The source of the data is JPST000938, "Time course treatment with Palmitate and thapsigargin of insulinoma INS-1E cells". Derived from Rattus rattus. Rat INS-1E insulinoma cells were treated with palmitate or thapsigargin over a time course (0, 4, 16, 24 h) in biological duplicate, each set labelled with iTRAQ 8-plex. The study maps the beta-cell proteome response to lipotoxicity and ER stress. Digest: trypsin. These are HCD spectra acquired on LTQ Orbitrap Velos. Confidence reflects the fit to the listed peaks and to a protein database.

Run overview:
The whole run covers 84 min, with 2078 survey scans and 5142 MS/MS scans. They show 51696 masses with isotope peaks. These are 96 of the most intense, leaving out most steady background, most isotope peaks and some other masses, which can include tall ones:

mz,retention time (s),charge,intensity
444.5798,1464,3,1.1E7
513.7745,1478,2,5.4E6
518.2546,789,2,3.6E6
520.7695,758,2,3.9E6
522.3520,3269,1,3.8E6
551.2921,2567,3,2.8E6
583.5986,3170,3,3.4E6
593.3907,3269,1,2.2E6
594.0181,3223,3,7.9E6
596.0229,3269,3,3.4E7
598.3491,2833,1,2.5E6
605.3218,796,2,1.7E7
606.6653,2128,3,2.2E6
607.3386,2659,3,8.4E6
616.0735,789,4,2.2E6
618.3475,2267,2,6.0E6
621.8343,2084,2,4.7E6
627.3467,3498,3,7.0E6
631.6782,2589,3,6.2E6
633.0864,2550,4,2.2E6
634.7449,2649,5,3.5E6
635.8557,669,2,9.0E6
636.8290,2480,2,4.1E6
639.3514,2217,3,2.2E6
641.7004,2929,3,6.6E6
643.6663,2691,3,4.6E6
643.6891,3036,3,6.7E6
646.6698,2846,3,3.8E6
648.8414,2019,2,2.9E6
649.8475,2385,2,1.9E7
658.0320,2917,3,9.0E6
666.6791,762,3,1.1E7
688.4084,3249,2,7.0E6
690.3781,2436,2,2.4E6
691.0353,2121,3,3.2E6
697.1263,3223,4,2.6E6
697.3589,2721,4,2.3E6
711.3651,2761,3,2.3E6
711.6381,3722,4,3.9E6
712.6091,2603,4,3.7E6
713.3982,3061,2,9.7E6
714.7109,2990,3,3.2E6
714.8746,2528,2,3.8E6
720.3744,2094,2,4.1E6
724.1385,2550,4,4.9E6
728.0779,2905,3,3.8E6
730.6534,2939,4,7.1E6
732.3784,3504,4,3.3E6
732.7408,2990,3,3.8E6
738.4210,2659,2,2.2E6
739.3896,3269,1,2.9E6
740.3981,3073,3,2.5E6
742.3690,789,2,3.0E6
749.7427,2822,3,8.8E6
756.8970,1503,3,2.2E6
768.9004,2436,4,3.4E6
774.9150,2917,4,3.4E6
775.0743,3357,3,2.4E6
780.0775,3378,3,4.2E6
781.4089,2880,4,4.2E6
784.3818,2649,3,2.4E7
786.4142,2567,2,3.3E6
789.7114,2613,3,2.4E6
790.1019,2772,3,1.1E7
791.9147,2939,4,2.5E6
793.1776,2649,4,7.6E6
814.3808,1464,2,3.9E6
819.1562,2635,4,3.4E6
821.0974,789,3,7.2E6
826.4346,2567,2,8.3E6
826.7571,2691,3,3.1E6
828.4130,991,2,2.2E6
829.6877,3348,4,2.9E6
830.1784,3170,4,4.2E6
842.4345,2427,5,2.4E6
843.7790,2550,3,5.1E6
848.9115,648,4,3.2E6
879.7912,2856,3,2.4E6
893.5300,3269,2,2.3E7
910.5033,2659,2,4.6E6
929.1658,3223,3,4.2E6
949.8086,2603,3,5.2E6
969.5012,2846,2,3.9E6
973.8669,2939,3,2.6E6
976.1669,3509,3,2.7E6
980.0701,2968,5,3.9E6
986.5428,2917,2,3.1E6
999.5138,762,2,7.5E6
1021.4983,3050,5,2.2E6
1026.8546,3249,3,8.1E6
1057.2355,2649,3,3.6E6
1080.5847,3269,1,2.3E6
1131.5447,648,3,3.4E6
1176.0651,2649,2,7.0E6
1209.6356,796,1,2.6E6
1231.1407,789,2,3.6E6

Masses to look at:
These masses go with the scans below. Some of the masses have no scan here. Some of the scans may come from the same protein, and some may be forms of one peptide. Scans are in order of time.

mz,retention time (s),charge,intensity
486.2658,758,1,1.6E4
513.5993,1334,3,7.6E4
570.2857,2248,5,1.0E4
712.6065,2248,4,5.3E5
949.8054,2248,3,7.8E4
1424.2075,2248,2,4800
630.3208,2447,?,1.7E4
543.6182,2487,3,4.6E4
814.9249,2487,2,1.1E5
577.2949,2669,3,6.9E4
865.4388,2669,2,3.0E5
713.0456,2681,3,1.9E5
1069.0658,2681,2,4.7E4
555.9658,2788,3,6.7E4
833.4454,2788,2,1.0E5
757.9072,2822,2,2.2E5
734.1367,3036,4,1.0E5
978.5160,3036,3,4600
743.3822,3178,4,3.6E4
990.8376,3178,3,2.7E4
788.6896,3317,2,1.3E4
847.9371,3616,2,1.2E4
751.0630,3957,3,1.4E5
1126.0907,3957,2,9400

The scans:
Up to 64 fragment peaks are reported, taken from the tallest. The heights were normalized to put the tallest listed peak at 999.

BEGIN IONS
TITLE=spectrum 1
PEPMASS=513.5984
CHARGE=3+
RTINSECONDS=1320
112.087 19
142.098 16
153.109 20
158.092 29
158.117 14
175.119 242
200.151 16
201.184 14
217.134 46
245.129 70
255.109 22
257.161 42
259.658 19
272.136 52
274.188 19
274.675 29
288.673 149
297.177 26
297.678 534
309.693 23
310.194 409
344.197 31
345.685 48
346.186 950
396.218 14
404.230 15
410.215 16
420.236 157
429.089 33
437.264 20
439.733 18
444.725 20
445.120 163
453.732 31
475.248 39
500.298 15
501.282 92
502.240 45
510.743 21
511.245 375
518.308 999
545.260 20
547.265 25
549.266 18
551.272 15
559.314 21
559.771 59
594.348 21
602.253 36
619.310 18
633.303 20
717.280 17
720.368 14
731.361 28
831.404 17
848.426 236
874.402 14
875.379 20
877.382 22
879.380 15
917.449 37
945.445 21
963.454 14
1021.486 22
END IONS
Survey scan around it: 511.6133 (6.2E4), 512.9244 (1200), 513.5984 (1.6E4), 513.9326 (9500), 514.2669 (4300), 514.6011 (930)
Interpreted peaks: 175.119 -> y1 +R | 274.188 -> y2 +V | 518.308 -> y4 +PF | 259.658 -> y4^2+ | 720.368 -> y6 +SD | 848.426 -> y8 +GA | 963.454 -> y9 +N(+0.98) | 420.236 -> b1 +(+304.21)-D | 288.673 -> b2^2+ +R | 346.186 -> b3^2+ +N(+0.98) | 410.215 -> b5^2+ +GA | 453.732 -> b6^2+ +S | 1021.486 -> b7 +D | 511.245 -> b7^2+ | 559.771 -> b8^2+ +P | 633.303 -> b9^2+ +F | 158.092 -> y1-NH3 | 257.161 -> y2-NH3 | 404.230 -> y3-NH3 | 500.298 -> y4-H2O | 501.282 -> y4-NH3 | 831.404 -> y8-NH3 | 945.445 -> y9-H2O | 559.314 -> b2-NH3 | 731.361 -> b4-NH3 | 444.725 -> b6-H2O^2+ | 502.240 -> b7-H2O^2+ | 217.134 -> internal-PF-CO | 245.129 -> internal-PF | 272.136 -> internal-RN(+0.98) | 344.197 -> internal-PFV | 112.087 -> immonium R-NH3
Candidates, best first:
#1 (+304.21)-DRN(+0.98)GASDPFVR | 99%

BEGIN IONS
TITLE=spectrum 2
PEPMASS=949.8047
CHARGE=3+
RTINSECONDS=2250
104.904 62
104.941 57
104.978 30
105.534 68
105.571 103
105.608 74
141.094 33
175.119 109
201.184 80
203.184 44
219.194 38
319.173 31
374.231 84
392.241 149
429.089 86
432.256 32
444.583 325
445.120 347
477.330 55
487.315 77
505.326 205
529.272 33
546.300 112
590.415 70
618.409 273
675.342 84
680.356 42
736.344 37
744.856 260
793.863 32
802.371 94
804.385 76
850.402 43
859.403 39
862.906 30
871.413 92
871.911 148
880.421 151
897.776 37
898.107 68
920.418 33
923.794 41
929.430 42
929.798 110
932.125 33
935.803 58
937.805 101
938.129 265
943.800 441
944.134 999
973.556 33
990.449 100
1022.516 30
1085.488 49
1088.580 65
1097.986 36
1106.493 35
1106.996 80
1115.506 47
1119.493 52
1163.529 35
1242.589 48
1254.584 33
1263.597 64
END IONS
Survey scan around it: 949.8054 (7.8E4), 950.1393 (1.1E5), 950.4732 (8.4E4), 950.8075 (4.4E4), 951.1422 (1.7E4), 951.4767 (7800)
Interpreted peaks: 175.119 -> y1 +R | 319.173 -> y3 +GS | 432.256 -> y4 +L | 546.300 -> y5 +N | 675.342 -> y6 +E | 804.385 -> y7 +E | 990.449 -> y9 +GE | 1119.493 -> y10 +E | 744.856 -> y13^2+ +NVR | 802.371 -> y14^2+ +D | 880.421 -> y15^2+ +R | 1115.506 -> y19^2+ | 392.241 -> b1 +(+304.21)-S | 505.326 -> b2 +L | 618.409 -> b3 +L | 973.556 -> b6 +PEE | 1088.580 -> b7 +D | 680.356 -> b9^2+ +RD | 1022.516 -> b15^2+ | 529.272 -> y5-NH3 | 736.344 -> y13-NH3^2+ | 793.863 -> y14-NH3^2+ | 871.413 -> y15-H2O^2+ | 871.911 -> y15-NH3^2+ | 1106.493 -> y19-H2O^2+ | 1106.996 -> y19-NH3^2+ | 1163.529 -> y20-NH3^2+ | 487.315 -> b2-H2O | 477.330 -> a2 | 590.415 -> a3 | 943.800 -> parent-H2O^3+ | 944.134 -> parent-NH3^3+
Candidates, best first:
#1 (+304.21)-SLLPEEDRDNVREGEEENLGSR | 99%

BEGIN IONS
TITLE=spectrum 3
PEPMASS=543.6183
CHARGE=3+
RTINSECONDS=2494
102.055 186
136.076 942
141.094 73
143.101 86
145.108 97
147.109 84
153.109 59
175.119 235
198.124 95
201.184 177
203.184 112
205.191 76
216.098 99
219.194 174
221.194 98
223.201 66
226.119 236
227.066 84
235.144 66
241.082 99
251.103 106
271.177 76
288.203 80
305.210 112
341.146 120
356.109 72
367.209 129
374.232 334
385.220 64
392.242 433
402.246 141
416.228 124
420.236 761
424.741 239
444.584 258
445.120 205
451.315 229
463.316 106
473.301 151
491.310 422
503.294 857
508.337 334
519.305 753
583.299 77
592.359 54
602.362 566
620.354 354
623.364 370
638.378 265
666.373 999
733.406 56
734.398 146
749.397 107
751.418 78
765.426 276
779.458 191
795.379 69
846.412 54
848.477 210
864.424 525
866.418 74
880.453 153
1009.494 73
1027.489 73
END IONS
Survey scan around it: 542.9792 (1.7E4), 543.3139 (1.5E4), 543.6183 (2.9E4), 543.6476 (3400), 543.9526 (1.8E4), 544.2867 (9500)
Interpreted peaks: 175.119 -> y1 +R | 288.203 -> y2 +I | 402.246 -> y3 +N | 503.294 -> y4 +T | 602.362 -> y5 +V | 765.426 -> y6 +Y | 880.453 -> y7 +D | 1009.494 -> y8 +E | 392.242 -> b1 +(+304.21)-S | 491.310 -> b2 +V | 620.354 -> b3 +E | 749.397 -> b4 +E | 864.424 -> b5 +D | 1027.489 -> b6 +Y | 271.177 -> y2-NH3 | 385.220 -> y3-NH3 | 473.301 -> b2-H2O | 846.412 -> b5-H2O | 463.316 -> a2 | 592.359 -> a3 | 216.098 -> internal-TN | 102.055 -> immonium E | 136.076 -> immonium Y | 305.210 -> cleaved tag
Candidates, best first:
#1 (+304.21)-SVEEDYVTNIR | 99%

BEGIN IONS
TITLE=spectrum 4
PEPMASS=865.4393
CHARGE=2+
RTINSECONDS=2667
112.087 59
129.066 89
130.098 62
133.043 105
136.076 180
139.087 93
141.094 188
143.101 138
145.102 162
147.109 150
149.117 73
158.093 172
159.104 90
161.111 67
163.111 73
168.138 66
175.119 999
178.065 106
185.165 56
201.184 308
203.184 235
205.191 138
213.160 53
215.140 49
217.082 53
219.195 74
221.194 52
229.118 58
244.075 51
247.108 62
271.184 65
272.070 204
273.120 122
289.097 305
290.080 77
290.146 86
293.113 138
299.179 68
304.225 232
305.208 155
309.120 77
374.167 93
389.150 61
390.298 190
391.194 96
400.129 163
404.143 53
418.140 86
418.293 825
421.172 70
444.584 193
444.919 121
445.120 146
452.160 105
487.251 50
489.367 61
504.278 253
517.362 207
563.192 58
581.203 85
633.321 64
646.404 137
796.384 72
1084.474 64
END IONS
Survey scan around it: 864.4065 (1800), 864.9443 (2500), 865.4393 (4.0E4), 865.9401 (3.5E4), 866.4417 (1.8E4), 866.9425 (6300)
Interpreted peaks: 175.119 -> y1 +R | 290.146 -> y2 +D | 391.194 -> y3 +T | 504.278 -> y4 +L | 633.321 -> y5 +E | 796.384 -> y6 +Y | 1084.474 -> y8 +C(+57.02)Q | 418.293 -> b1 +(+304.21)-L | 517.362 -> b2 +V | 646.404 -> b3 +E | 158.093 -> y1-NH3 | 273.120 -> y2-NH3 | 374.167 -> y3-NH3 | 487.251 -> y4-NH3 | 390.298 -> a1 | 489.367 -> a2 | 215.140 -> internal-LT | 217.082 -> internal-TD | 229.118 -> internal-VE | 272.070 -> internal-EC(+57.02)-H2O | 289.097 -> internal-C(+57.02)Q | 290.080 -> internal-EC(+57.02) | 293.113 -> internal-YE | 389.150 -> internal-VEC(+57.02) | 400.129 -> internal-EC(+57.02)Q-H2O | 418.140 -> internal-EC(+57.02)Q | 421.172 -> internal-QYE | 452.160 -> internal-C(+57.02)QY | 581.203 -> internal-EC(+57.02)QY | 112.087 -> immonium R-NH3 | 133.043 -> immonium C(cam) | 136.076 -> immonium Y | 305.208 -> cleaved tag
Candidates, best first:
#1 (+304.21)-LVEC(+57.02)QYELTDR | 99%

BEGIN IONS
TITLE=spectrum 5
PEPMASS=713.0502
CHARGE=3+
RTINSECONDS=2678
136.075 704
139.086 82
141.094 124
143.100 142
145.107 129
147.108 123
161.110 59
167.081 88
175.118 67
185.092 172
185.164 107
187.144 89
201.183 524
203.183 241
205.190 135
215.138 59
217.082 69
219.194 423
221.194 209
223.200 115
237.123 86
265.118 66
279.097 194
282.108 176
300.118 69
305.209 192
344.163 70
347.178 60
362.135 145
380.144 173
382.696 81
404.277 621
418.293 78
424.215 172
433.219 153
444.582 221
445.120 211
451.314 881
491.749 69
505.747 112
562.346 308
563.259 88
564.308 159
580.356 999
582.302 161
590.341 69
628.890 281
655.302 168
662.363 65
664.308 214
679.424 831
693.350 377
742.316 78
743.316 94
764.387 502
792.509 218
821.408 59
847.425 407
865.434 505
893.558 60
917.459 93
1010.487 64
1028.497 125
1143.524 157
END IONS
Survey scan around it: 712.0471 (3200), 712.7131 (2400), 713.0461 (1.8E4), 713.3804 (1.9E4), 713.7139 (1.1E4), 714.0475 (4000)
Interpreted peaks: 451.314 -> y1 +K(+304.21) | 580.356 -> y2 +E | 679.424 -> y3 +V | 792.509 -> y4 +L | 893.558 -> y5 +T | 404.277 -> b1 +(+304.21)-V | 564.308 -> b2 +C(+57.02) | 693.350 -> b3 +E | 764.387 -> b4 +A | 865.434 -> b5 +T | 1028.497 -> b6 +Y | 1143.524 -> b7 +D | 562.346 -> y2-H2O | 847.425 -> b5-H2O | 1010.487 -> b6-H2O | 187.144 -> internal-TL-CO | 215.138 -> internal-TL | 217.082 -> internal-DT | 237.123 -> internal-TY-CO | 265.118 -> internal-TY | 279.097 -> internal-YD | 362.135 -> internal-TYD-H2O | 380.144 -> internal-TYD | 136.075 -> immonium Y | 305.209 -> cleaved tag
Candidates, best first:
#1 (+304.21)-VC(+57.02)EATYDTTLVEK(+304.21) | 99%

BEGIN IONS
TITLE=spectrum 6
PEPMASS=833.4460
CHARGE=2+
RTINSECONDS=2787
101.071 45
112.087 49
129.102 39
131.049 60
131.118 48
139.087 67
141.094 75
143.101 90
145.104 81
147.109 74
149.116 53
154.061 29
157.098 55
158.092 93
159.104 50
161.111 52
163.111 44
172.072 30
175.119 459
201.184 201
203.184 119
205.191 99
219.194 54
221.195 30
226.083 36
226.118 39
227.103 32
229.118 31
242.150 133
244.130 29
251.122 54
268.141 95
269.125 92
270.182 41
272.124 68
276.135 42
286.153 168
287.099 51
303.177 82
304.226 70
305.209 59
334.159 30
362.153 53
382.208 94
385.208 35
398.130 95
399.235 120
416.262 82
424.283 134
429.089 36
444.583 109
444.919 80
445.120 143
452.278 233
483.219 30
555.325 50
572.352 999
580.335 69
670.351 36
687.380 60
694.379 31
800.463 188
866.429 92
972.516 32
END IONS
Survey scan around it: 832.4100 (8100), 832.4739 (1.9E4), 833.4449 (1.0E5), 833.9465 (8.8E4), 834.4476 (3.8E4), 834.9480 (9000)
Interpreted peaks: 175.119 -> y1 +R | 303.177 -> y2 +Q | 416.262 -> y3 +L | 572.352 -> y5 +GV | 687.380 -> y6 +D | 800.463 -> y7 +I | 972.516 -> y9 +GD | 452.278 -> b1 +(+304.21)-F | 580.335 -> b2 +Q | 694.379 -> b3 +N | 866.429 -> b5 +GD | 158.092 -> y1-NH3 | 286.153 -> y2-NH3 | 399.235 -> y3-NH3 | 555.325 -> y5-NH3 | 670.351 -> y6-NH3 | 424.283 -> a1 | 129.102 -> internal-GV-CO | 157.098 -> internal-GV | 172.072 -> internal-NG | 229.118 -> internal-DI | 242.150 -> internal-LQ | 270.182 -> internal-GVL | 272.124 -> internal-DGV | 287.099 -> internal-NGD | 385.208 -> internal-IDGV | 101.071 -> immonium Q | 112.087 -> immonium R-NH3 | 305.209 -> cleaved tag
Candidates, best first:
#1 (+304.21)-FQNGDIDGVLQR | 99%

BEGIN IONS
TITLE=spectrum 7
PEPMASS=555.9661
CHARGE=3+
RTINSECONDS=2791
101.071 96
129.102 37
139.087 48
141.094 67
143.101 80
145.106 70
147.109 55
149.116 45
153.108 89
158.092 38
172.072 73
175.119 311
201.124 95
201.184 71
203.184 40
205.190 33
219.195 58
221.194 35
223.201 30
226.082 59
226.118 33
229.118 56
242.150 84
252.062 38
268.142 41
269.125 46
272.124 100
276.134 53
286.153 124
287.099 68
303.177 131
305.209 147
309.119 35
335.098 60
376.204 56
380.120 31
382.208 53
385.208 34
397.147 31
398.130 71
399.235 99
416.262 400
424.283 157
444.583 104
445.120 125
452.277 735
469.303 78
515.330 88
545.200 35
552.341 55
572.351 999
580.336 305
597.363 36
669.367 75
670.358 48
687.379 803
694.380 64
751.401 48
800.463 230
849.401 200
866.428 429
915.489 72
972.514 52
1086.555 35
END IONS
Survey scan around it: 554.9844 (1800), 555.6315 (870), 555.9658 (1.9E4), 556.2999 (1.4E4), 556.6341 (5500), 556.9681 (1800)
Same neutral mass as scan 6, at another charge and at about the same time. Recurring here: that scan's b5, y1, y2, y3, y5, y6, y7 and y9.
Interpreted peaks: 175.119 -> y1 +R | 303.177 -> y2 +Q | 416.262 -> y3 +L | 515.330 -> y4 +V | 572.351 -> y5 +G | 687.379 -> y6 +D | 800.463 -> y7 +I | 915.489 -> y8 +D | 972.514 -> y9 +G | 1086.555 -> y10 +N | 452.277 -> b1 +(+304.21)-F | 580.336 -> b2 +Q | 694.380 -> b3 +N | 751.401 -> b4 +G | 866.428 -> b5 +D | 158.092 -> y1-NH3 | 286.153 -> y2-NH3 | 399.235 -> y3-NH3 | 669.367 -> y6-H2O | 670.358 -> y6-NH3 | 849.401 -> b5-NH3 | 424.283 -> a1 | 552.341 -> a2 | 172.072 -> internal-NG | 201.124 -> internal-DI-CO | 229.118 -> internal-DI | 242.150 -> internal-LQ | 272.124 -> internal-DGV | 287.099 -> internal-NGD | 385.208 -> internal-IDGV | 101.071 -> immonium Q | 305.209 -> cleaved tag
Candidates, best first:
#1 (+304.21)-FQNGDIDGVLQR | 99%

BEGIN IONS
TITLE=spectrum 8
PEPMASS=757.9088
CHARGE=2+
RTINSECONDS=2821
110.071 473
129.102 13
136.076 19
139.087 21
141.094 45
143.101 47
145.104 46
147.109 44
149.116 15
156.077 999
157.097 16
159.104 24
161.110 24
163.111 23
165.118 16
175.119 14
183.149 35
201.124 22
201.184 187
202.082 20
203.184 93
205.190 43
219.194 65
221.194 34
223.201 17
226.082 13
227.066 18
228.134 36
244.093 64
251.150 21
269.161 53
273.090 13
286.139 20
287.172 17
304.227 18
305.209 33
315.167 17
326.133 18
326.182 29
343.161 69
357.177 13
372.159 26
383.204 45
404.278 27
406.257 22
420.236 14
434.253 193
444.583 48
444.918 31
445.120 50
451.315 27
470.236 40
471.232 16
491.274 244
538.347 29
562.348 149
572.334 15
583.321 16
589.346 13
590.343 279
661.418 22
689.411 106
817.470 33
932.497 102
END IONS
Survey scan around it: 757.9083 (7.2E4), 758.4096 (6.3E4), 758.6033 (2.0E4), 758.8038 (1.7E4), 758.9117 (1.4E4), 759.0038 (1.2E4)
Interpreted peaks: 156.077 -> y1 +H | 269.161 -> y2 +I | 326.182 -> y3 +G | 383.204 -> y4 +G | 470.236 -> y5 +S | 583.321 -> y6 +L | 434.253 -> b1 +(+304.21)-E | 491.274 -> b2 +G | 590.343 -> b3 +V | 689.411 -> b4 +V | 817.470 -> b5 +Q | 932.497 -> b6 +D | 251.150 -> y2-H2O | 572.334 -> b3-H2O | 406.257 -> a1 | 562.348 -> a3 | 661.418 -> a4 | 129.102 -> internal-GV-CO | 157.097 -> internal-GV | 201.124 -> internal-LS | 202.082 -> internal-SGG | 228.134 -> internal-VQ | 244.093 -> internal-QD | 315.167 -> internal-LSGG | 343.161 -> internal-VQD | 357.177 -> internal-QDL | 110.071 -> immonium H | 305.209 -> cleaved tag | 471.232 -> y5 iso1
Candidates, best first:
#1 (+304.21)-EGVVQDLSGGIH | 99%

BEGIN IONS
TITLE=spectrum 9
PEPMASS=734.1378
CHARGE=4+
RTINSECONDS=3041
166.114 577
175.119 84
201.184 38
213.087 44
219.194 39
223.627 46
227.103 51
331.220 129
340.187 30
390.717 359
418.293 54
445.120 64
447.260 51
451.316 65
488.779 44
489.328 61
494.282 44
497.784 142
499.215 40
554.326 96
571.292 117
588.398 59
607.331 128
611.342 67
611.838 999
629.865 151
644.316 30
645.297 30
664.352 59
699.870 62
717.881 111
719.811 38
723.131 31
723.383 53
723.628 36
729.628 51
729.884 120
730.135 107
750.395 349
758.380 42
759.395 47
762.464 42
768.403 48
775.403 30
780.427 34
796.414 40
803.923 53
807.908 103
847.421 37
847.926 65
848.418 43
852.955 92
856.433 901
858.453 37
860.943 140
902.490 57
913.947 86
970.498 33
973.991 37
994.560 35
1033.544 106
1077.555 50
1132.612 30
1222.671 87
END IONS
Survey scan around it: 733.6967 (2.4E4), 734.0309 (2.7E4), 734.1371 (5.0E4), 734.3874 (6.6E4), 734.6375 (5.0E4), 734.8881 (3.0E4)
Interpreted peaks: 175.119 -> y1 +R | 331.220 -> y2 +R | 166.114 -> y2^2+ | 223.627 -> y3^2+ +D | 775.403 -> y6 +LSE | 494.282 -> y8^2+ +LV | 607.331 -> y10^2+ +PE | 664.352 -> y11^2+ +N | 699.870 -> y12^2+ +A | 750.395 -> y13^2+ +T | 807.908 -> y14^2+ +D | 856.433 -> y15^2+ +P | 571.292 -> y15^3+ | 913.947 -> y16^2+ +D | 970.498 -> y17^2+ +L | 1077.555 -> y19^2+ +IT | 780.427 -> b4 | 390.717 -> b4^2+ | 447.260 -> b5^2+ +I | 994.560 -> b6 +T | 497.784 -> b6^2+ | 554.326 -> b7^2+ +L | 1222.671 -> b8 +D | 611.838 -> b8^2+ | 717.881 -> b10^2+ +PD | 768.403 -> b11^2+ +T | 803.923 -> b12^2+ +A | 860.943 -> b13^2+ +N | 973.991 -> b15^2+ +PE | 644.316 -> y5-H2O | 645.297 -> y5-NH3 | 758.380 -> y6-NH3 | 847.421 -> y15-H2O^2+ | 847.926 -> y15-NH3^2+ | 488.779 -> b6-H2O^2+ | 759.395 -> b11-H2O^2+ | 729.628 -> parent-H2O^4+ | 729.884 -> parent-NH3^4+ | 213.087 -> internal-DP | 227.103 -> internal-PE | 340.187 -> internal-PEL | 499.215 -> internal-PDTAN | 730.135 -> parent-NH3^4+ iso1 | 848.418 -> y15-NH3^2+ iso1
Candidates, best first:
#1 (+304.21)-FRGDITLDPDTANPELVLSEDRR | 99%

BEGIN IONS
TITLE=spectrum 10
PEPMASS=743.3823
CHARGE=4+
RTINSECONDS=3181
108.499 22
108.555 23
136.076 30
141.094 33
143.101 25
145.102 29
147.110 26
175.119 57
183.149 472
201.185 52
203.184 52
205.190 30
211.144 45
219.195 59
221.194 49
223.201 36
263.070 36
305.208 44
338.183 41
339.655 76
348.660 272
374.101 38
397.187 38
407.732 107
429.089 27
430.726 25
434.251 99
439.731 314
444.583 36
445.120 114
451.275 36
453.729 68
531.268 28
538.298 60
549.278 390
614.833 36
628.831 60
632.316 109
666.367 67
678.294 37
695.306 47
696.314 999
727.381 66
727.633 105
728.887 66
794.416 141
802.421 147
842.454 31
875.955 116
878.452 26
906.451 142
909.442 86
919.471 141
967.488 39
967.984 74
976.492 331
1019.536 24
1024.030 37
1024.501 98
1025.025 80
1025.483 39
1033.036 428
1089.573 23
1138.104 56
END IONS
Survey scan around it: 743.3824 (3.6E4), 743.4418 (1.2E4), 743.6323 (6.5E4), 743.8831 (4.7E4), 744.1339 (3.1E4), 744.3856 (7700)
Interpreted peaks: 175.119 -> y1 +R | 338.183 -> y2 +Y | 538.298 -> y4 +SL | 794.416 -> y6 +QQ | 909.442 -> y7 +D | 728.887 -> y9^2+ +K(+304.21)D | 802.421 -> y10^2+ +F | 875.955 -> y11^2+ +F | 919.471 -> y12^2+ +S | 976.492 -> y13^2+ +N | 1033.036 -> y14^2+ +I | 1089.573 -> y15^2+ +I | 1138.104 -> y16^2+ +P | 434.251 -> b1 +(+304.21)-E | 549.278 -> b2 +D | 696.314 -> b3 +M(+15.99) | 906.451 -> b5 +PI | 1019.536 -> b6 +I | 967.488 -> y13-H2O^2+ | 967.984 -> y13-NH3^2+ | 1024.030 -> y14-H2O^2+ | 531.268 -> b2-H2O | 632.316 -> b3-CH4SO | 842.454 -> b5-CH4SO | 878.452 -> a5 | 727.381 -> parent-CH4SO^4+ | 183.149 -> internal-PI-CO | 211.144 -> internal-PI | 263.070 -> internal-DM(+15.99) | 136.076 -> immonium Y | 305.208 -> cleaved tag | 727.633 -> parent-CH4SO^4+ iso1
Candidates, best first:
#1 (+304.21)-EDM(+15.99)PIINSFFK(+304.21)DDQQSLYR | 99%

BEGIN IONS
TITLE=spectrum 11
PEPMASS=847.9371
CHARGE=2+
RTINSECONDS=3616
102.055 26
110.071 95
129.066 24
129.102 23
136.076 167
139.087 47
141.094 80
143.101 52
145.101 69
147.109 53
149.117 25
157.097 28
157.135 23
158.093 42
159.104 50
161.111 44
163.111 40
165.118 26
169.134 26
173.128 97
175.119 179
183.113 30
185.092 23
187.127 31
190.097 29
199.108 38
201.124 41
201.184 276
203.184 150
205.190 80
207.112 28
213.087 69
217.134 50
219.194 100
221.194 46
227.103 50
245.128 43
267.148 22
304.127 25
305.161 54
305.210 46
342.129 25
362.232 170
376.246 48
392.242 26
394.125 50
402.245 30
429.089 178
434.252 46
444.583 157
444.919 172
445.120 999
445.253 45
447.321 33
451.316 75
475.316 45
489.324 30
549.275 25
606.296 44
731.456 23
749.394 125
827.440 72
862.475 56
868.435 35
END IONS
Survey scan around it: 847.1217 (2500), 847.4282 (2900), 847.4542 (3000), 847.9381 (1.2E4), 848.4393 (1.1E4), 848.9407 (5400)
Interpreted peaks: 175.119 -> y1 +R | 827.440 -> y7 | 362.232 -> b1 +(+304.21)-G | 475.316 -> b2 +I | 868.435 -> b5 +YDD | 158.093 -> y1-NH3 | 305.161 -> y2-NH3 | 447.321 -> a2 | 136.076 -> immonium Y | 305.210 -> cleaved tag
Candidates, best first:
#1 (+304.21)-GIYDDAISSFFR | 90%

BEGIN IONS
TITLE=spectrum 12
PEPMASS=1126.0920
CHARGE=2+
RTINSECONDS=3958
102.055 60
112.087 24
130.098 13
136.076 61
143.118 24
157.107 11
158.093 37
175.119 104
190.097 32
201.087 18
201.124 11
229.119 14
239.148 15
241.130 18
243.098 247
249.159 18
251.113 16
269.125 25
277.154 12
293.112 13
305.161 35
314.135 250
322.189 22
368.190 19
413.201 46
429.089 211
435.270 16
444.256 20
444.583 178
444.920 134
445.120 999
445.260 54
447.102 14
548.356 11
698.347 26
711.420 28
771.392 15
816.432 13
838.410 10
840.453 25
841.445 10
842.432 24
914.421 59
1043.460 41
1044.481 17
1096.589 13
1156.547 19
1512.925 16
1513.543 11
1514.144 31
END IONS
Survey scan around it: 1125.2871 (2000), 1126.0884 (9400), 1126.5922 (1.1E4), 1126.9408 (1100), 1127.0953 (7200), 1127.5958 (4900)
Interpreted peaks: 175.119 -> y1 +R | 322.189 -> y2 +F | 435.270 -> y3 +L | 548.356 -> y4 +L | 711.420 -> y5 +Y | 243.098 -> b2 +(+42.01)-AE | 314.135 -> b3 +A | 413.201 -> b4 +V | 698.347 -> b6 +ER | 914.421 -> b8 +TD | 1043.460 -> b9 +E | 1156.547 -> b10 +L | 157.107 -> y1-H2O | 158.093 -> y1-NH3 | 305.161 -> y2-NH3 | 102.055 -> immonium E | 112.087 -> immonium R-NH3 | 136.076 -> immonium Y | 1044.481 -> b9 iso1
Candidates, best first:
#1 (+42.01)-AEAVERTDELVREYLLFR | 99%

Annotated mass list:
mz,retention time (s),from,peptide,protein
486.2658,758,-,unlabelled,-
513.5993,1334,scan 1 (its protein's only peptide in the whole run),(+304.21)-DRN(+0.98)GASDPFVR,Rasa4 (rests on one peptide)
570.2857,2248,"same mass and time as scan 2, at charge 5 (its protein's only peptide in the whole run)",(+304.21)-SLLPEEDRDNVREGEEENLGSR,Fhip1b (rests on one peptide)
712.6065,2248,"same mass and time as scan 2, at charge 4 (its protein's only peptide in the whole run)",(+304.21)-SLLPEEDRDNVREGEEENLGSR,Fhip1b (rests on one peptide)
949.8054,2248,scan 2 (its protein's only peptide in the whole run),(+304.21)-SLLPEEDRDNVREGEEENLGSR,Fhip1b (rests on one peptide)
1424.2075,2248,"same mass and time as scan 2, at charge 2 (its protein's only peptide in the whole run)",(+304.21)-SLLPEEDRDNVREGEEENLGSR,Fhip1b (rests on one peptide)
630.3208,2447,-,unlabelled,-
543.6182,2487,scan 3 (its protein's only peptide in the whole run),(+304.21)-SVEEDYVTNIR,Dnajb14 (rests on one peptide)
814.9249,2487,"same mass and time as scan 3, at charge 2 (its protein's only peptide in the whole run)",(+304.21)-SVEEDYVTNIR,Dnajb14 (rests on one peptide)
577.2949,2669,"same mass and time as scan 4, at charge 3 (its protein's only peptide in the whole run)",(+304.21)-LVEC(+57.02)QYELTDR,Git1 (rests on one peptide)
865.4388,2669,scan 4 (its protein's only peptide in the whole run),(+304.21)-LVEC(+57.02)QYELTDR,Git1 (rests on one peptide)
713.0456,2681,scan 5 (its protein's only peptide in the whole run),(+304.21)-VC(+57.02)EATYDTTLVEK(+304.21),Ptp4a1 (rests on one peptide)
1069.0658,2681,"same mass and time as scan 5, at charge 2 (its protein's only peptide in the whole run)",(+304.21)-VC(+57.02)EATYDTTLVEK(+304.21),Ptp4a1 (rests on one peptide)
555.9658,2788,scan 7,(+304.21)-FQNGDIDGVLQR,Aldh1l2
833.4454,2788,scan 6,(+304.21)-FQNGDIDGVLQR,Aldh1l2
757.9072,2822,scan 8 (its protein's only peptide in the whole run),(+304.21)-EGVVQDLSGGIH,St3gal5 (rests on one peptide)
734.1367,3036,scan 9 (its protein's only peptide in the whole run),(+304.21)-FRGDITLDPDTANPELVLSEDRR,Trim11 (rests on one peptide)
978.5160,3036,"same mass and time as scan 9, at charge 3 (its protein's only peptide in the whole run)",(+304.21)-FRGDITLDPDTANPELVLSEDRR,Trim11 (rests on one peptide)
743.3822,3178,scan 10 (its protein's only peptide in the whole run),(+304.21)-EDM(+15.99)PIINSFFK(+304.21)DDQQSLYR,Mia3 (rests on one peptide)
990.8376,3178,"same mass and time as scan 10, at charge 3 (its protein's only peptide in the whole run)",(+304.21)-EDM(+15.99)PIINSFFK(+304.21)DDQQSLYR,Mia3 (rests on one peptide)
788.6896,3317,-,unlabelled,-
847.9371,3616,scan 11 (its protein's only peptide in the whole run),(+304.21)-GIYDDAISSFFR,Tube1 (rests on one peptide)
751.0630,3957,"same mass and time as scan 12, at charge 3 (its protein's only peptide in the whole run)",(+42.01)-AEAVERTDELVREYLLFR,Wdr91 (rests on one peptide)
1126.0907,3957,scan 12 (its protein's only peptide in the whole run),(+42.01)-AEAVERTDELVREYLLFR,Wdr91 (rests on one peptide)